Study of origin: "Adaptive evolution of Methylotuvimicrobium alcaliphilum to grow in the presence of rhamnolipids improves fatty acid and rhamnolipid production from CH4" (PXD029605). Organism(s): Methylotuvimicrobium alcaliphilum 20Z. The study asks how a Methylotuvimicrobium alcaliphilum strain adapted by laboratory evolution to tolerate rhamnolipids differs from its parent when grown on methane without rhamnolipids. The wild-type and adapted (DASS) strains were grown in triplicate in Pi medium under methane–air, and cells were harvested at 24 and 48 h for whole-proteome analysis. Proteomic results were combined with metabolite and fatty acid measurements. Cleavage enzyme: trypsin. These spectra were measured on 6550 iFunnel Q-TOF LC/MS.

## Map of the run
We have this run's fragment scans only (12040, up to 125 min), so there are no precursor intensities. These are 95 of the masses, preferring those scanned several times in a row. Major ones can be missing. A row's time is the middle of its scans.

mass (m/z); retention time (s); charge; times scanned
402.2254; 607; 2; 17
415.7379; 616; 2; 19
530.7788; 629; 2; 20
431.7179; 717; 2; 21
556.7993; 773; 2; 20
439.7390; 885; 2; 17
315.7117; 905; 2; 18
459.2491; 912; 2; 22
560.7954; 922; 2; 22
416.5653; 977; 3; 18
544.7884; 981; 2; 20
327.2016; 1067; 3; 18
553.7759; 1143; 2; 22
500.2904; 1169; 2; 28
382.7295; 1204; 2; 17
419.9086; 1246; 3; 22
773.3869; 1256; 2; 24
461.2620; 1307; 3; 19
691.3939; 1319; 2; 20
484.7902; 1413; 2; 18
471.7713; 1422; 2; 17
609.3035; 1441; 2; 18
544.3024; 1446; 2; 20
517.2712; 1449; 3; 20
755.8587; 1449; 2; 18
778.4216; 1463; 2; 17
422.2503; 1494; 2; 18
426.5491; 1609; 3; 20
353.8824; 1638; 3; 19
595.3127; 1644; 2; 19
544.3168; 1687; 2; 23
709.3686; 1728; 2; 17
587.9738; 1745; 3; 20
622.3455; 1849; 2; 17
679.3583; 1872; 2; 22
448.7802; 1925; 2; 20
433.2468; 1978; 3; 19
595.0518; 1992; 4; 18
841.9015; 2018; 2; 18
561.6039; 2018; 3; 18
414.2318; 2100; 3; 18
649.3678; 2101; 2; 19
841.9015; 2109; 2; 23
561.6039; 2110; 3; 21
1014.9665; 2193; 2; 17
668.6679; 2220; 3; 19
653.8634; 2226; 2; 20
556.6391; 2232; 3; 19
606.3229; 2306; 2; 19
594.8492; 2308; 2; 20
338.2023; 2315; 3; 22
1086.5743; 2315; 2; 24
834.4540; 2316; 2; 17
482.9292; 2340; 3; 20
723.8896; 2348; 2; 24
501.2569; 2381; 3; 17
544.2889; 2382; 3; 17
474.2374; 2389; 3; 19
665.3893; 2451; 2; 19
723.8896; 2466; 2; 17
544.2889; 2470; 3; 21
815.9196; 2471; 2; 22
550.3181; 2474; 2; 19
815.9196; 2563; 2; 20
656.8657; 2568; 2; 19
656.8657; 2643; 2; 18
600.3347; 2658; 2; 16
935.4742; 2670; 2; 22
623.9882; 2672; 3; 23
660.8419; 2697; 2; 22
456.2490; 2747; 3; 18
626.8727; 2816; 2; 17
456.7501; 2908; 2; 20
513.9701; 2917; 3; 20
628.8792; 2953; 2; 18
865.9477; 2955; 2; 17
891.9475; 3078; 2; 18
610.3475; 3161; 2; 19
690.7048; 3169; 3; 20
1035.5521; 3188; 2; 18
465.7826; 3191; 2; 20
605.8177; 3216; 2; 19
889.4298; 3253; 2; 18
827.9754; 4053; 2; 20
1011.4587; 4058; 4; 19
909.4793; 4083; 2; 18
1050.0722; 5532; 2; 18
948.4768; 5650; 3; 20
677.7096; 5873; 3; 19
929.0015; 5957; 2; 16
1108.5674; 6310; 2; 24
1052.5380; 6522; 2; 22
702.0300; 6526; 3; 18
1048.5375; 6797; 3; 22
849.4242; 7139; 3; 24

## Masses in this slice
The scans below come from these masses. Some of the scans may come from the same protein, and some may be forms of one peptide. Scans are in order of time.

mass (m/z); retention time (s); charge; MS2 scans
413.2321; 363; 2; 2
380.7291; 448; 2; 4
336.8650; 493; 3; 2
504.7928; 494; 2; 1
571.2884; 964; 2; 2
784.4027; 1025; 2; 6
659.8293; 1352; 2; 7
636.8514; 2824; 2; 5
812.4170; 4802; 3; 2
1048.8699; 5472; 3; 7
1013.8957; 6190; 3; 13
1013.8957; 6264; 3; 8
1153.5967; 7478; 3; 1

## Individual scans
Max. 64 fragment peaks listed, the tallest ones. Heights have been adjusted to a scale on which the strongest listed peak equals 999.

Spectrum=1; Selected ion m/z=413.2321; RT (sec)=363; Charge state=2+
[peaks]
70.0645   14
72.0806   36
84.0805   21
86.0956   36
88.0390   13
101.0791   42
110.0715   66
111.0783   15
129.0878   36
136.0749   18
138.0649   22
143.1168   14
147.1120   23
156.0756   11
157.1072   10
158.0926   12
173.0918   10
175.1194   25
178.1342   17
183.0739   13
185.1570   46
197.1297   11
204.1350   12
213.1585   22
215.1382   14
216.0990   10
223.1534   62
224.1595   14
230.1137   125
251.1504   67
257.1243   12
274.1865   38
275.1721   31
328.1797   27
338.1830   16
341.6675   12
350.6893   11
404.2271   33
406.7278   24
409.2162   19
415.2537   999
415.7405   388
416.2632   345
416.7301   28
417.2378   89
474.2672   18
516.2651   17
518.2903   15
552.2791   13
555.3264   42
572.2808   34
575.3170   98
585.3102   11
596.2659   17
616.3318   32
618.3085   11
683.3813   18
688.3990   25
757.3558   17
Peak labels: 575.3170 [y5] | 251.1504 [b2] | 110.0715 [imm. H] | 223.1534 [a2] | 274.1865 [y2] | 72.0806 [imm. V] | 86.0956 [imm. L/I] | 404.2271 [prec-18(2+)] | 688.3990 [y6] | 175.1194 [y1] | 474.2672 [y4] | 224.1595 [a2 13C] | 552.2791 [b5] | 158.0926 [y1-17] | 157.1072 [y1-18]
Likeliest peptide: HLTAEVR
Confidence: 99%
Not ruled out: none close

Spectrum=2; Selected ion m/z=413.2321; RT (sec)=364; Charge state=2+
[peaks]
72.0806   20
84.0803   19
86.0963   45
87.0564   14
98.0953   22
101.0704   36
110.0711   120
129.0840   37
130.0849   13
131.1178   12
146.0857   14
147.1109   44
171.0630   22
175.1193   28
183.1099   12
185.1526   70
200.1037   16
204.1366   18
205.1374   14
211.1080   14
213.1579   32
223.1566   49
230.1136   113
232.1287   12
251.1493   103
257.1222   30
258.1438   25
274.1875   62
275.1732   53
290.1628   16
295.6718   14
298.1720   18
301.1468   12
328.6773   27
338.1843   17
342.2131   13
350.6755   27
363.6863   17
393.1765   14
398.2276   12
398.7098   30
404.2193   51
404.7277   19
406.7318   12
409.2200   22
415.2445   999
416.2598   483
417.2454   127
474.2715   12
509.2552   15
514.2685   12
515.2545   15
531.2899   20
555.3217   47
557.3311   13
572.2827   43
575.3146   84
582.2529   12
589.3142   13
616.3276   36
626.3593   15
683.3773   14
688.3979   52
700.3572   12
The same precursor as scan 1 and at about the same time. Recurring here: scan 1's b2, y1, y2, y4, y5 and y6.
Peak labels: 110.0711 [imm. H] | 251.1493 [b2] | 575.3146 [y5] | 274.1875 [y2] | 688.3979 [y6] | 223.1566 [a2] | 86.0963 [imm. L/I] | 175.1193 [y1] | 72.0806 [imm. V] | 474.2715 [y4]
Likeliest peptide: HLTAEVR
Confidence: 99%
Not ruled out: none close

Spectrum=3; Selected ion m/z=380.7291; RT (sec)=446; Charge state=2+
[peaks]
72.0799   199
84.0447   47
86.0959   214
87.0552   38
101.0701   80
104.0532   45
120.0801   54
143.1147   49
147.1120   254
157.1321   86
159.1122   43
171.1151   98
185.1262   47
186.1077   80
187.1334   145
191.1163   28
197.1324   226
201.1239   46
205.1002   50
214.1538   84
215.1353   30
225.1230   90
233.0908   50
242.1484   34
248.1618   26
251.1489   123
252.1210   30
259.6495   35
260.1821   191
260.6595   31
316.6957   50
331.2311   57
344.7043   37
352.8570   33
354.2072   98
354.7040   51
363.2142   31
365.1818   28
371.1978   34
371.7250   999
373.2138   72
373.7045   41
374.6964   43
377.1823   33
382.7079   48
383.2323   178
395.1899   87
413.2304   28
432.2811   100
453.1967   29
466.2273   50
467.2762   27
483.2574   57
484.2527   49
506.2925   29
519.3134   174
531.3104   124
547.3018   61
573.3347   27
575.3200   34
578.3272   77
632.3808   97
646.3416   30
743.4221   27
Peak labels: 371.7250 [prec-18(2+)] | 147.1120 [y1] | 86.0959 [imm. L/I] | 519.3134 [y5] | 432.2811 [y4] | 225.1230 [b2-17] | 214.1538 [a2] | 101.0701 [a1] | 483.2574 [b5-18] | 331.2311 [y3] | 316.6957 [y6(2+)] | 84.0447 [imm. Q-17] | 242.1484 [b2]
Likeliest peptide: QLSTAIK
Confidence: 50%
Not ruled out: none close

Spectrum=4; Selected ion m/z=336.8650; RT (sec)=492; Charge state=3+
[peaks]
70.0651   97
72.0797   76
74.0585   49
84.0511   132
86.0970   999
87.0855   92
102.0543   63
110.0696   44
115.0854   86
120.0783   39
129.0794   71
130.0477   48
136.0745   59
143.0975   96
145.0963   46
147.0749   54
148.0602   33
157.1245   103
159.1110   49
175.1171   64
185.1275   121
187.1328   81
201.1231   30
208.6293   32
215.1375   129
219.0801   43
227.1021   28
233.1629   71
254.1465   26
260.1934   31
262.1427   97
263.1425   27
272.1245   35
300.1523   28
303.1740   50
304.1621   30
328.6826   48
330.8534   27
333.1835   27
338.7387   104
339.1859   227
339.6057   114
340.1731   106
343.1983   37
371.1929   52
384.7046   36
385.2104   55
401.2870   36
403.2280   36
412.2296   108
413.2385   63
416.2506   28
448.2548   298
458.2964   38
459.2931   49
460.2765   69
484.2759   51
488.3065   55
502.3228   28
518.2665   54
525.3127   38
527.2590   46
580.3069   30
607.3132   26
Peak labels: 86.0970 [imm. L/I] | 448.2548 [y9(2+)] | 185.1275 [b2] | 412.2296 [y4] | 72.0797 [imm. V] | 102.0543 [imm. E] | 413.2385 [int. AEVI] | 385.2104 [b4] | 371.1929 [int. AAEV] | 484.2759 [b5] | 110.0696 [imm. H] | 525.3127 [y5] | 272.1245 [int. AAE] | 300.1523 [int. AEV]
Likeliest peptide: IAAEVIAGHK
Confidence: 95%
Not ruled out: none close

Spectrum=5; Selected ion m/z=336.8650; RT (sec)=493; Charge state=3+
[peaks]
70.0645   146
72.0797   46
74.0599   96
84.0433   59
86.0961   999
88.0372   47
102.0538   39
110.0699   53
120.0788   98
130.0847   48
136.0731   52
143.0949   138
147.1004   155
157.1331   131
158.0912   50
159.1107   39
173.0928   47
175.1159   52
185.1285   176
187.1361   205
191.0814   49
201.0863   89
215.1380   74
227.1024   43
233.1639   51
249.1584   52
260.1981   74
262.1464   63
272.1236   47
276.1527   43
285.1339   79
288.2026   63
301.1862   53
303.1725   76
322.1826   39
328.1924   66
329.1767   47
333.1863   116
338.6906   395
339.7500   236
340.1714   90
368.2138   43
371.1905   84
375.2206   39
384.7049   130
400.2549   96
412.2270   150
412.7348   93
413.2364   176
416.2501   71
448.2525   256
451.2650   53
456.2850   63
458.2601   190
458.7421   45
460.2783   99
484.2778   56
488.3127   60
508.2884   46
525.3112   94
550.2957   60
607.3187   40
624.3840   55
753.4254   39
The same precursor as scan 4 and at about the same time. The peaks in common include that scan's b2, b5, y4, y5 and y9(2+).
Peak labels: 86.0961 [imm. L/I] | 448.2525 [y9(2+)] | 185.1285 [b2] | 413.2364 [int. AEVI] | 412.2270 [y4] | 157.1331 [a2] | 74.0599 [y1(2+)] | 525.3112 [y5] | 412.7348 [y8(2+)] | 371.1905 [int. AAEV] | 456.2850 [a5] | 84.0433 [imm. E-18] | 484.2778 [b5] | 624.3840 [y6] | 110.0699 [imm. H] | 130.0847 [y1-17] | 272.1236 [int. AAE] | 72.0797 [imm. V] | 508.2884 [y5-17] | 368.2138 [y7-18(2+)] | 753.4254 [y7] | 102.0538 [imm. E]
Likeliest peptide: IAAEVIAGHK
Confidence: 99%
Not ruled out: none close

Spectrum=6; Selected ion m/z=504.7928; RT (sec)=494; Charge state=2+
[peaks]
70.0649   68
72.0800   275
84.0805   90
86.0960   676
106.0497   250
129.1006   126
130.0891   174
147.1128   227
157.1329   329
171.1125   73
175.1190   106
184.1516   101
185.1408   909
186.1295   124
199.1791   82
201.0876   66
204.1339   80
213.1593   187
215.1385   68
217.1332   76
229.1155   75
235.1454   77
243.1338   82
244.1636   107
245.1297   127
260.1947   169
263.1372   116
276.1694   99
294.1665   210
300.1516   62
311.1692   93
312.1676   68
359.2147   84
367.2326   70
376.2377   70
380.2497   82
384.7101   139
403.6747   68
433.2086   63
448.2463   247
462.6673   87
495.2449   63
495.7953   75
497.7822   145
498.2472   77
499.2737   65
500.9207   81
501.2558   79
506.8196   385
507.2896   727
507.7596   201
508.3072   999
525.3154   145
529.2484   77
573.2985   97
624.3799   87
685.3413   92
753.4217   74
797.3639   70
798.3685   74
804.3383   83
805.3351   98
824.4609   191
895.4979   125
The same neutral mass as scan 5, in a different charge state and at about the same time. Recurring here: that scan's y5, y6, y7 and y9(2+).
Peak labels: 86.0960 [imm. L/I] | 157.1329 [a2] | 72.0800 [imm. V] | 448.2463 [y9(2+)] | 147.1128 [y1] | 824.4609 [y8] | 525.3154 [y5] | 129.1006 [y1-18] | 895.4979 [y9] | 84.0805 [imm. K-17] | 624.3799 [y6] | 495.7953 [prec-18(2+)] | 753.4217 [y7]
Likeliest peptide: IAAEVIAGHK
Confidence: 99%
Not ruled out: none close

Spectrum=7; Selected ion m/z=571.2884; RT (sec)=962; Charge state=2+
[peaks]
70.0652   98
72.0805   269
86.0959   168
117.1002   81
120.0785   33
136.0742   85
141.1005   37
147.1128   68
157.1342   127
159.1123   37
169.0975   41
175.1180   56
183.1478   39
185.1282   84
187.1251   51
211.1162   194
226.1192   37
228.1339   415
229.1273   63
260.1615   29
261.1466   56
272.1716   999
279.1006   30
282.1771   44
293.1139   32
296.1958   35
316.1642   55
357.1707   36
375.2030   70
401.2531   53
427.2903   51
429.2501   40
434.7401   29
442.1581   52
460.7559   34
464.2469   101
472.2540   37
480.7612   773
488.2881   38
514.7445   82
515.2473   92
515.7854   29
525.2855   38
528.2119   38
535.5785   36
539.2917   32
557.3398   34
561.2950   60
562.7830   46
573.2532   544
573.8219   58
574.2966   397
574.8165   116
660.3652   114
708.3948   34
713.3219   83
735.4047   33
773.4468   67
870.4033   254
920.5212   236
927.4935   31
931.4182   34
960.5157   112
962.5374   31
Peak labels: 272.1716 [y2] | 870.4033 [b8] | 86.0959 [imm. L/I] | 70.0652 [imm. P] | 515.2473 [y9(2+) 13C] | 713.3219 [y6] | 514.7445 [y9(2+)] | 175.1180 [y1] | 316.1642 [int. PAF] | 401.2531 [a4] | 442.1581 [int. PNDD] | 562.7830 [prec-17(2+)] | 282.1771 [b3] | 429.2501 [b4] | 183.1478 [a2] | 357.1707 [y6(2+)] | 931.4182 [y8] | 120.0785 [imm. F]
Likeliest peptide: IPAFPNDDPR
Confidence: 90%
Not ruled out: none close

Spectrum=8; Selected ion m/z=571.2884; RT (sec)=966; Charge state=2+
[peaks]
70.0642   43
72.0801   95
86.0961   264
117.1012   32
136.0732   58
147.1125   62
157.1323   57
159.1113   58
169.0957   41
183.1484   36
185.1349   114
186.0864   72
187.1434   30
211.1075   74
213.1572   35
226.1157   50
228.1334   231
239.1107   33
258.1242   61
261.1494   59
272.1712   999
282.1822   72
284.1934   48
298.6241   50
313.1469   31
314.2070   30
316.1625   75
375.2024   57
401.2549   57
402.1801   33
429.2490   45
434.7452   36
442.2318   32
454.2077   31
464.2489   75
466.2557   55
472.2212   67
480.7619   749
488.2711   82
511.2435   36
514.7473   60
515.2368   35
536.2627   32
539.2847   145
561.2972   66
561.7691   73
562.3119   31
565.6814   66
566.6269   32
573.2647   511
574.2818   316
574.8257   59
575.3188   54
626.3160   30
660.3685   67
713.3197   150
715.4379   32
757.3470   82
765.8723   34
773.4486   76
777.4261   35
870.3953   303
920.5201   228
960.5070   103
Same precursor as scan 7 and at about the same time. The peaks in common include that scan's b3, b4, b8, y2, y6 and y9(2+).
Peak labels: 272.1712 [y2] | 870.3953 [b8] | 86.0961 [imm. L/I] | 713.3197 [y6] | 316.1625 [int. PAF] | 282.1822 [b3] | 514.7473 [y9(2+)] | 401.2549 [a4] | 429.2490 [b4] | 70.0642 [imm. P] | 183.1484 [a2]
Likeliest peptide: IPAFPNDDPR
Confidence: 75%
Not ruled out: none close

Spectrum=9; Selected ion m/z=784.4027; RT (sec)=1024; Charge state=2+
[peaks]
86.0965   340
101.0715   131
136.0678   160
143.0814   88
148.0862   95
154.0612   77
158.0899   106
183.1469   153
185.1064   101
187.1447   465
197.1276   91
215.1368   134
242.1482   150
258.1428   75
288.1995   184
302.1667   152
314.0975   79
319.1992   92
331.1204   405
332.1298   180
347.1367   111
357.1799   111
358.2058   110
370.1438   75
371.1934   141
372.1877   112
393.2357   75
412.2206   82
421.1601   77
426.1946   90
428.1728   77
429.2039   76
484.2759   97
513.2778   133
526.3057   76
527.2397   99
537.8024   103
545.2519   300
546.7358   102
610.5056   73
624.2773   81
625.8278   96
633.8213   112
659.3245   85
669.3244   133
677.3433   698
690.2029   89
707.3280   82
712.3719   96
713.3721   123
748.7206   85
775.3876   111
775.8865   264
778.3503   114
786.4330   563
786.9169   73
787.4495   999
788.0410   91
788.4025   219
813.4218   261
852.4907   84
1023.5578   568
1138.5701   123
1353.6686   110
Peak labels: 677.3433 [y12(2+)] | 1023.5578 [y9] | 187.1447 [a2] | 331.1204 [int. SQD] | 86.0965 [imm. L/I] | 545.2519 [b5] | 775.8865 [prec-17(2+)] | 813.4218 [y7] | 288.1995 [y2] | 302.1667 [b3] | 215.1368 [b2] | 101.0715 [imm. Q] | 1138.5701 [y10] | 633.8213 [y11(2+)] | 775.3876 [prec-18(2+)] | 1353.6686 [y12] | 158.0899 [y1-17] | 527.2397 [b5-18] | 712.3719 [y6] | 197.1276 [b2-18] | 412.2206 [b4-18] | 428.1728 [int. SQDP] | 526.3057 [y4]
Likeliest peptide: TLSQDPLTGETHLR
Confidence: 99%
Not ruled out: none close

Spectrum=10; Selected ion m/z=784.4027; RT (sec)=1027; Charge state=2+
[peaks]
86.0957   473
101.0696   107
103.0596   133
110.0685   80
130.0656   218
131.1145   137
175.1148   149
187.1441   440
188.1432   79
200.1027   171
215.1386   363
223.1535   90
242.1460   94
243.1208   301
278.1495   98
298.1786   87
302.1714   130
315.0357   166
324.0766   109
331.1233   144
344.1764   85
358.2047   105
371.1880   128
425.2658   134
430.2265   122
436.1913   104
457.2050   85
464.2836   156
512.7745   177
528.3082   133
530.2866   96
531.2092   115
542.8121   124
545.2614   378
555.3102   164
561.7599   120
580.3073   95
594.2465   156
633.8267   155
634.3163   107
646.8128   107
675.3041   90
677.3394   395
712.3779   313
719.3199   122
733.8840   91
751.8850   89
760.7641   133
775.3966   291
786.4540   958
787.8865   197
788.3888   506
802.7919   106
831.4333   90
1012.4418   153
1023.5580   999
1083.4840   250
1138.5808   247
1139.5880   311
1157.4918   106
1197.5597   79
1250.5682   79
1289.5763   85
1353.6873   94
The same precursor as scan 9 and at about the same time. Shared peaks include scan 9's b3, b5, y6, y9, y10, y11(2+), y12 and y12(2+).
Peak labels: 1023.5580 [y9] | 86.0957 [imm. L/I] | 187.1441 [a2] | 677.3394 [y12(2+)] | 545.2614 [b5] | 215.1386 [b2] | 712.3779 [y6] | 1139.5880 [y10 13C] | 775.3966 [prec-18(2+)] | 1138.5808 [y10] | 633.8267 [y11(2+)] | 331.1233 [int. SQD] | 425.2658 [y3] | 302.1714 [b3] | 430.2265 [b4] | 101.0696 [imm. Q] | 1353.6873 [y12] | 733.8840 [y13(2+)] | 110.0685 [imm. H]
Likeliest peptide: TLSQDPLTGETHLR
Confidence: 99%
Not ruled out: none close

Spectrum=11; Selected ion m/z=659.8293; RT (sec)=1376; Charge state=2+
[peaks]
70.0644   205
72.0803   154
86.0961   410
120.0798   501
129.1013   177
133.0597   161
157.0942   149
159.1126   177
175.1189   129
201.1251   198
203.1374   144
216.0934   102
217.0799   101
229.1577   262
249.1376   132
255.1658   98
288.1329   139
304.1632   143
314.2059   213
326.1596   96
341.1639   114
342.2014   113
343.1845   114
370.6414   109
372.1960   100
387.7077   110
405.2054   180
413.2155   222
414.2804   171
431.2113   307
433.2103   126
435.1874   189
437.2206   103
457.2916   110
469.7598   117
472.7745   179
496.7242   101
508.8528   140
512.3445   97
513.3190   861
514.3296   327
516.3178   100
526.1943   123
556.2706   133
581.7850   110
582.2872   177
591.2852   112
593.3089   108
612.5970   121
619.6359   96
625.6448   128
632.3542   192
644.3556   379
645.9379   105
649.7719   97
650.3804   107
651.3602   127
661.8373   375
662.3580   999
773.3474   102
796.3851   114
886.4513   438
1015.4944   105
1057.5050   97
Peak labels: 513.3190 [y4] | 120.0798 [imm. F] | 886.4513 [y8] | 86.0961 [imm. L/I] | 644.3556 [y5] | 70.0644 [imm. P] | 129.1013 [a2] | 72.0803 [imm. V] | 157.0942 [b2] | 304.1632 [b3] | 175.1189 [y1] | 433.2103 [b4] | 581.7850 [y10(2+)] | 1015.4944 [y9]
Likeliest peptide: VGFEGGQMPLQR
Confidence: 99%
Not ruled out: none close

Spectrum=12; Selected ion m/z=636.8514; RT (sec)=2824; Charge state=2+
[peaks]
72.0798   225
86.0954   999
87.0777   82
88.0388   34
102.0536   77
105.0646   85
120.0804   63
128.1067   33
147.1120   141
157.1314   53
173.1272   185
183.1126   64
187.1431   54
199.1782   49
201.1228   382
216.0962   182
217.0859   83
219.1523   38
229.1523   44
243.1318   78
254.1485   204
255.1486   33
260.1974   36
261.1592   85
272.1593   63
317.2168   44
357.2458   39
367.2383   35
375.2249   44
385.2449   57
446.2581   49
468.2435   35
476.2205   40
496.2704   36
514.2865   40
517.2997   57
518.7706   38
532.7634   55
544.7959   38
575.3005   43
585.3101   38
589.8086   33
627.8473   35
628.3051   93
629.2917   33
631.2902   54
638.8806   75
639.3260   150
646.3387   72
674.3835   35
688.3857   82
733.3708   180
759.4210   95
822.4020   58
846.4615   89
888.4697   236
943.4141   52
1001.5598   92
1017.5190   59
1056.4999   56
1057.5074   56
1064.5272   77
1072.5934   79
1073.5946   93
Peak labels: 86.0954 [imm. L/I] | 201.1228 [b2] | 888.4697 [y8] | 72.0798 [imm. V] | 254.1485 [b3-18] | 173.1272 [a2] | 147.1120 [y1] | 759.4210 [y7] | 1073.5946 [y10 13C] | 1001.5598 [y9] | 688.3857 [y6] | 1072.5934 [y10] | 243.1318 [int. IE] | 102.0536 [imm. E] | 183.1126 [b2-18] | 272.1593 [b3] | 385.2449 [b4] | 446.2581 [y4] | 317.2168 [y3] | 575.3005 [y5] | 514.2865 [b5] | 357.2458 [a4] | 260.1974 [y2] | 496.2704 [b5-18] | 627.8473 [prec-18(2+)] | 367.2383 [b4-18]
Likeliest peptide: VTAIEALEEGLK
Confidence: 99%
Not ruled out: none close

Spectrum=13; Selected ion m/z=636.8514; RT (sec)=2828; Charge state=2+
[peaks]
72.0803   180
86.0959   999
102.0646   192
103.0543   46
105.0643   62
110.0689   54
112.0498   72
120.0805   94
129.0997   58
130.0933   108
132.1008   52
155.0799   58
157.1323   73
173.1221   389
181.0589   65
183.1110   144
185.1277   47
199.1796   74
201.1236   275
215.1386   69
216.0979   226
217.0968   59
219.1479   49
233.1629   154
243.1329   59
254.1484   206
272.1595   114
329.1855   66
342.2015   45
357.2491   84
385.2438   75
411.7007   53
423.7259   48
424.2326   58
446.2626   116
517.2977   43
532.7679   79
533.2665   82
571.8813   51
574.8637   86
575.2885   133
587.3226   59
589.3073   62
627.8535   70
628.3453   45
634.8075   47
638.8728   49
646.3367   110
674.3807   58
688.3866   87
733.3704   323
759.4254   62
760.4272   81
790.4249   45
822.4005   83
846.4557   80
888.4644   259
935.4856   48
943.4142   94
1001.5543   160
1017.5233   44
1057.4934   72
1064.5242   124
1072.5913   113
The same precursor as scan 12 and at about the same time. The peaks in common include scan 12's b3, b4, y4, y6, y7, y8, y9 and y10.
Peak labels: 86.0959 [imm. L/I] | 201.1236 [b2] | 888.4644 [y8] | 254.1484 [b3-18] | 72.0803 [imm. V] | 1001.5543 [y9] | 183.1110 [b2-18] | 446.2626 [y4] | 272.1595 [b3] | 1072.5913 [y10] | 688.3866 [y6] | 357.2491 [a4] | 385.2438 [b4] | 157.1323 [int. AI-28] | 627.8535 [prec-18(2+)] | 215.1386 [int. IE-28] | 759.4254 [y7] | 587.3226 [y11(2+)] | 243.1329 [int. IE] | 185.1277 [int. AI] | 628.3453 [prec-17(2+)]
Likeliest peptide: VTAIEALEEGLK
Confidence: 99%
Not ruled out: none close

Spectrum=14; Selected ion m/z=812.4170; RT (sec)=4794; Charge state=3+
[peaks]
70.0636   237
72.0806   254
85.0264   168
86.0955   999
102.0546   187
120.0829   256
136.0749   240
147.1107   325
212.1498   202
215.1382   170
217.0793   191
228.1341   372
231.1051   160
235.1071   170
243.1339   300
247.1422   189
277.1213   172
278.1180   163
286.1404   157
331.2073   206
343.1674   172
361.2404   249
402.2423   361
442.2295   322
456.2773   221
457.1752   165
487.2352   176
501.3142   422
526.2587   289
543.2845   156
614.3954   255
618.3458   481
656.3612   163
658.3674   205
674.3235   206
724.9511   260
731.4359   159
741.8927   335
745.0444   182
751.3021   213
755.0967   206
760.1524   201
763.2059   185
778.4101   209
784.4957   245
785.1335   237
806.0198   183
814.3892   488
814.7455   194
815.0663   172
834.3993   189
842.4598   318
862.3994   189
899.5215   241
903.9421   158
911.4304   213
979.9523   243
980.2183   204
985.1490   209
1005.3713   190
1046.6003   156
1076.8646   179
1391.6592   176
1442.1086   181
Peak labels: 86.0955 [imm. L/I] | 501.3142 [y5] | 228.1341 [int. AVG] | 402.2423 [y4] | 120.0829 [imm. F] | 614.3954 [y6] | 72.0806 [imm. V] | 784.4957 [y8] | 899.5215 [y9] | 70.0636 [imm. P] | 911.4304 [b17(2+)] | 331.2073 [y3] | 834.3993 [b8] | 102.0546 [imm. E] | 286.1404 [int. DAV] | 1046.6003 [y10]
Likeliest peptide: VSFEGDKAPESEIFDAVLVAVGR
Confidence: 90%
Not ruled out: none close

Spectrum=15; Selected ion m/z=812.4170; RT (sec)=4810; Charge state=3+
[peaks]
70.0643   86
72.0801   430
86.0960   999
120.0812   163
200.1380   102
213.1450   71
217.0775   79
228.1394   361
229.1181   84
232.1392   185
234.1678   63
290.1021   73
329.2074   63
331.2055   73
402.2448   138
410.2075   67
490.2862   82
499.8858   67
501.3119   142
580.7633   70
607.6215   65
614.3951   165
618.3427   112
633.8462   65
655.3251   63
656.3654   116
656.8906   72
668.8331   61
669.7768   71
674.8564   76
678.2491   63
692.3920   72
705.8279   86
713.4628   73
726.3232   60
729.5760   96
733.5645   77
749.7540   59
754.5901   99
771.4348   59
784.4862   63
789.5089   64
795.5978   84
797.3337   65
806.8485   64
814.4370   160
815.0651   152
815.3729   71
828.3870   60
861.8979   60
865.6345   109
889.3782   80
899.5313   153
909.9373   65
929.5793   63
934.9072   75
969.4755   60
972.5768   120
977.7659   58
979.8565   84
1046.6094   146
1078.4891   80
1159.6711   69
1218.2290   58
Same precursor as scan 14 and at about the same time. Shared peaks include scan 14's y3, y4, y5, y6, y8, y9 and y10.
Peak labels: 86.0960 [imm. L/I] | 72.0801 [imm. V] | 232.1392 [y2] | 614.3951 [y6] | 120.0812 [imm. F] | 899.5313 [y9] | 1046.6094 [y10] | 501.3119 [y5] | 402.2448 [y4] | 200.1380 [int. KA] | 70.0643 [imm. P] | 331.2055 [y3] | 713.4628 [y7] | 1159.6711 [y11] | 784.4862 [y8] | 861.8979 [b16(2+)]
Likeliest peptide: VSFEGDKAPESEIFDAVLVAVGR
Confidence: 90%
Not ruled out: none close

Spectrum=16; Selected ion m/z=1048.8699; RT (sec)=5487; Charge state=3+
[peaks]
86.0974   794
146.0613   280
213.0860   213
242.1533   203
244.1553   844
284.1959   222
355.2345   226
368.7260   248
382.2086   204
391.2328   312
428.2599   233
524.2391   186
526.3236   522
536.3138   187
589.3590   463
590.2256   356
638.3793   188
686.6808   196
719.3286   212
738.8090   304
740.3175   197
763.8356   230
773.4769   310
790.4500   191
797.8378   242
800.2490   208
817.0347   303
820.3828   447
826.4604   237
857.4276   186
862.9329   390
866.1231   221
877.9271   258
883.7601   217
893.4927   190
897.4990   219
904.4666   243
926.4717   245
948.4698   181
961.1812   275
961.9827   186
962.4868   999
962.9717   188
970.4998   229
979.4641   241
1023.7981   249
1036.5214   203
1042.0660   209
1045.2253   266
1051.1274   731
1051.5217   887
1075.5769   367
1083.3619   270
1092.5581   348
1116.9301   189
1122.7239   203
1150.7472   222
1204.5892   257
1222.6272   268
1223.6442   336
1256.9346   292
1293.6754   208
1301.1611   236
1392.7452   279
Peak labels: none made
Likeliest peptide: not identified

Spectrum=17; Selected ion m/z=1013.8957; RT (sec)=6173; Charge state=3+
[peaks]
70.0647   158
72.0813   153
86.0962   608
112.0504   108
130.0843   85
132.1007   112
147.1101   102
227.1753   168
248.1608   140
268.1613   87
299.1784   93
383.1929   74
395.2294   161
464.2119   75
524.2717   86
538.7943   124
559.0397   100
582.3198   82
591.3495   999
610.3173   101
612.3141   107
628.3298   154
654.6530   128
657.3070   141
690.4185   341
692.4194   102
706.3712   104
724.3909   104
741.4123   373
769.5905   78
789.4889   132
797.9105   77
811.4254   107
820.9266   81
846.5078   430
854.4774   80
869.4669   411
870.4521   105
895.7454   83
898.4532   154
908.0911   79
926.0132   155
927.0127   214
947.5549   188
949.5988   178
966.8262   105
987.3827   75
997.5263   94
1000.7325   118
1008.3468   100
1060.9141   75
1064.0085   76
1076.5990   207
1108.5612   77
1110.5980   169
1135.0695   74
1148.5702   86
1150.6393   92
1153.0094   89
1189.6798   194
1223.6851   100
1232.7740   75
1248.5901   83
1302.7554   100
Peak labels: 591.3495 [y5] | 86.0962 [imm. L/I] | 846.5078 [y8] | 741.4123 [b7] | 690.4185 [y6] | 1076.5990 [y10] | 1189.6798 [y11] | 947.5549 [y9] | 227.1753 [int. LI] | 395.2294 [y3] | 70.0647 [imm. P] | 628.3298 [b6] | 72.0813 [imm. V] | 657.3070 [int. PTETID] | 248.1608 [y2] | 789.4889 [y7] | 724.3909 [b7-17] | 147.1101 [y1] | 692.4194 [y13-18(2+)] | 610.3173 [b6-18] | 1302.7554 [y12] | 130.0843 [y1-17]
Likeliest peptide: LSELANLPTETIDLQVLIETGVVPVFTK
Confidence: 90%
Not ruled out: none close

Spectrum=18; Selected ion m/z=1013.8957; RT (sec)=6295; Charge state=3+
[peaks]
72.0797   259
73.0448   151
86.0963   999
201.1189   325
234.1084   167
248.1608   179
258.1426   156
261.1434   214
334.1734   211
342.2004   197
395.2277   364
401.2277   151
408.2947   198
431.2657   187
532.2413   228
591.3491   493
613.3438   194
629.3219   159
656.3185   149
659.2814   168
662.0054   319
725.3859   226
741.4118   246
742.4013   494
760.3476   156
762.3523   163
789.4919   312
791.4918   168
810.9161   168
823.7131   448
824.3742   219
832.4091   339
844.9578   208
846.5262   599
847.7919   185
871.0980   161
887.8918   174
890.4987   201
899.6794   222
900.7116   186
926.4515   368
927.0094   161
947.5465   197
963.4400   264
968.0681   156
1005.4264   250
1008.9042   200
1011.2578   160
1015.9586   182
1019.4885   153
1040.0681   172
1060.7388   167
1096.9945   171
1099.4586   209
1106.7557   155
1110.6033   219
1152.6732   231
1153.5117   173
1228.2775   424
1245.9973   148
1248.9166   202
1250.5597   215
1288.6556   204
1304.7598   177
The same precursor as scan 17, but 2 min later. The peaks in common include scan 17's b7, y2, y3, y5, y7 and y9.
Peak labels: 86.0963 [imm. L/I] | 591.3491 [y5] | 395.2277 [y3] | 789.4919 [y7] | 72.0797 [imm. V] | 741.4118 [b7] | 947.5465 [y9] | 248.1608 [y2]
Likeliest peptide: LSELANLPTETIDLQVLIETGVVPVFTK
Confidence: 60%
Not ruled out: none close

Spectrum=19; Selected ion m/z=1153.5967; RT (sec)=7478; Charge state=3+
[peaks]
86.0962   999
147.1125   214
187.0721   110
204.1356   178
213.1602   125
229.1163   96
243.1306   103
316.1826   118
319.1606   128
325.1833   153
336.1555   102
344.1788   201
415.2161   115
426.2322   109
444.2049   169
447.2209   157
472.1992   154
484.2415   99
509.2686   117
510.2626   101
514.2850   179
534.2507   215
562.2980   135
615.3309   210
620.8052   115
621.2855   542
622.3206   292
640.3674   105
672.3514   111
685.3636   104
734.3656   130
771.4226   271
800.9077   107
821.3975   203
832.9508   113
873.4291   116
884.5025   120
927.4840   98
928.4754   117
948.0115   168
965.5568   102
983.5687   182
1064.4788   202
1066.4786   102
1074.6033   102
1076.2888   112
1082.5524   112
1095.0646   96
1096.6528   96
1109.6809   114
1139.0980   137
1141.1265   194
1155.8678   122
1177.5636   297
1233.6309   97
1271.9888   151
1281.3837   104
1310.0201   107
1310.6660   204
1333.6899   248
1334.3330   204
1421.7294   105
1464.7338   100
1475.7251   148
Peak labels: none made
Likeliest peptide: unassigned

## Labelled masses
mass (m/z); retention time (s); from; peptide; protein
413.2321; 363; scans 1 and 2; HLTAEVR; rplO
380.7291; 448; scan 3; QLSTAIK (uncertain); rpsR, if the peptide is right
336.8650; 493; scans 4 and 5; IAAEVIAGHK; pdhD
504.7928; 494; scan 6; IAAEVIAGHK; pdhD
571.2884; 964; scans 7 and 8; IPAFPNDDPR; pdhD
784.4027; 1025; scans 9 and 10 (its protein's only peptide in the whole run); TLSQDPLTGETHLR; rpmF (rests on one peptide)
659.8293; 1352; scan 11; VGFEGGQMPLQR; rplO
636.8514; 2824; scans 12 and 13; VTAIEALEEGLK; pdhD
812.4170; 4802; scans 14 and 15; VSFEGDKAPESEIFDAVLVAVGR; pdhD
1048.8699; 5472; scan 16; not assigned; -
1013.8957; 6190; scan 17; LSELANLPTETIDLQVLIETGVVPVFTK; rplO
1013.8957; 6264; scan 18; LSELANLPTETIDLQVLIETGVVPVFTK (uncertain); rplO, if the peptide is right
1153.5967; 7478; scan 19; not assigned; -

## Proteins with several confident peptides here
- Scans 1, 2, 11 and 17: 3 peptides of Large ribosomal subunit protein uL15 (rplO, G4STJ9). These scans cover residues 48-59 and 72-106 of its 144 residues. Scan 18 may belong here too.
- Scans 4, 5, 6, 7, 12, 13, 14 and 15: 4 peptides of Dihydrolipoyl dehydrogenase (pdhD, G4SWZ1). These scans cover residues 159-168, 246-280 and 337-346 of its 479 residues. Scan 8 may belong here too.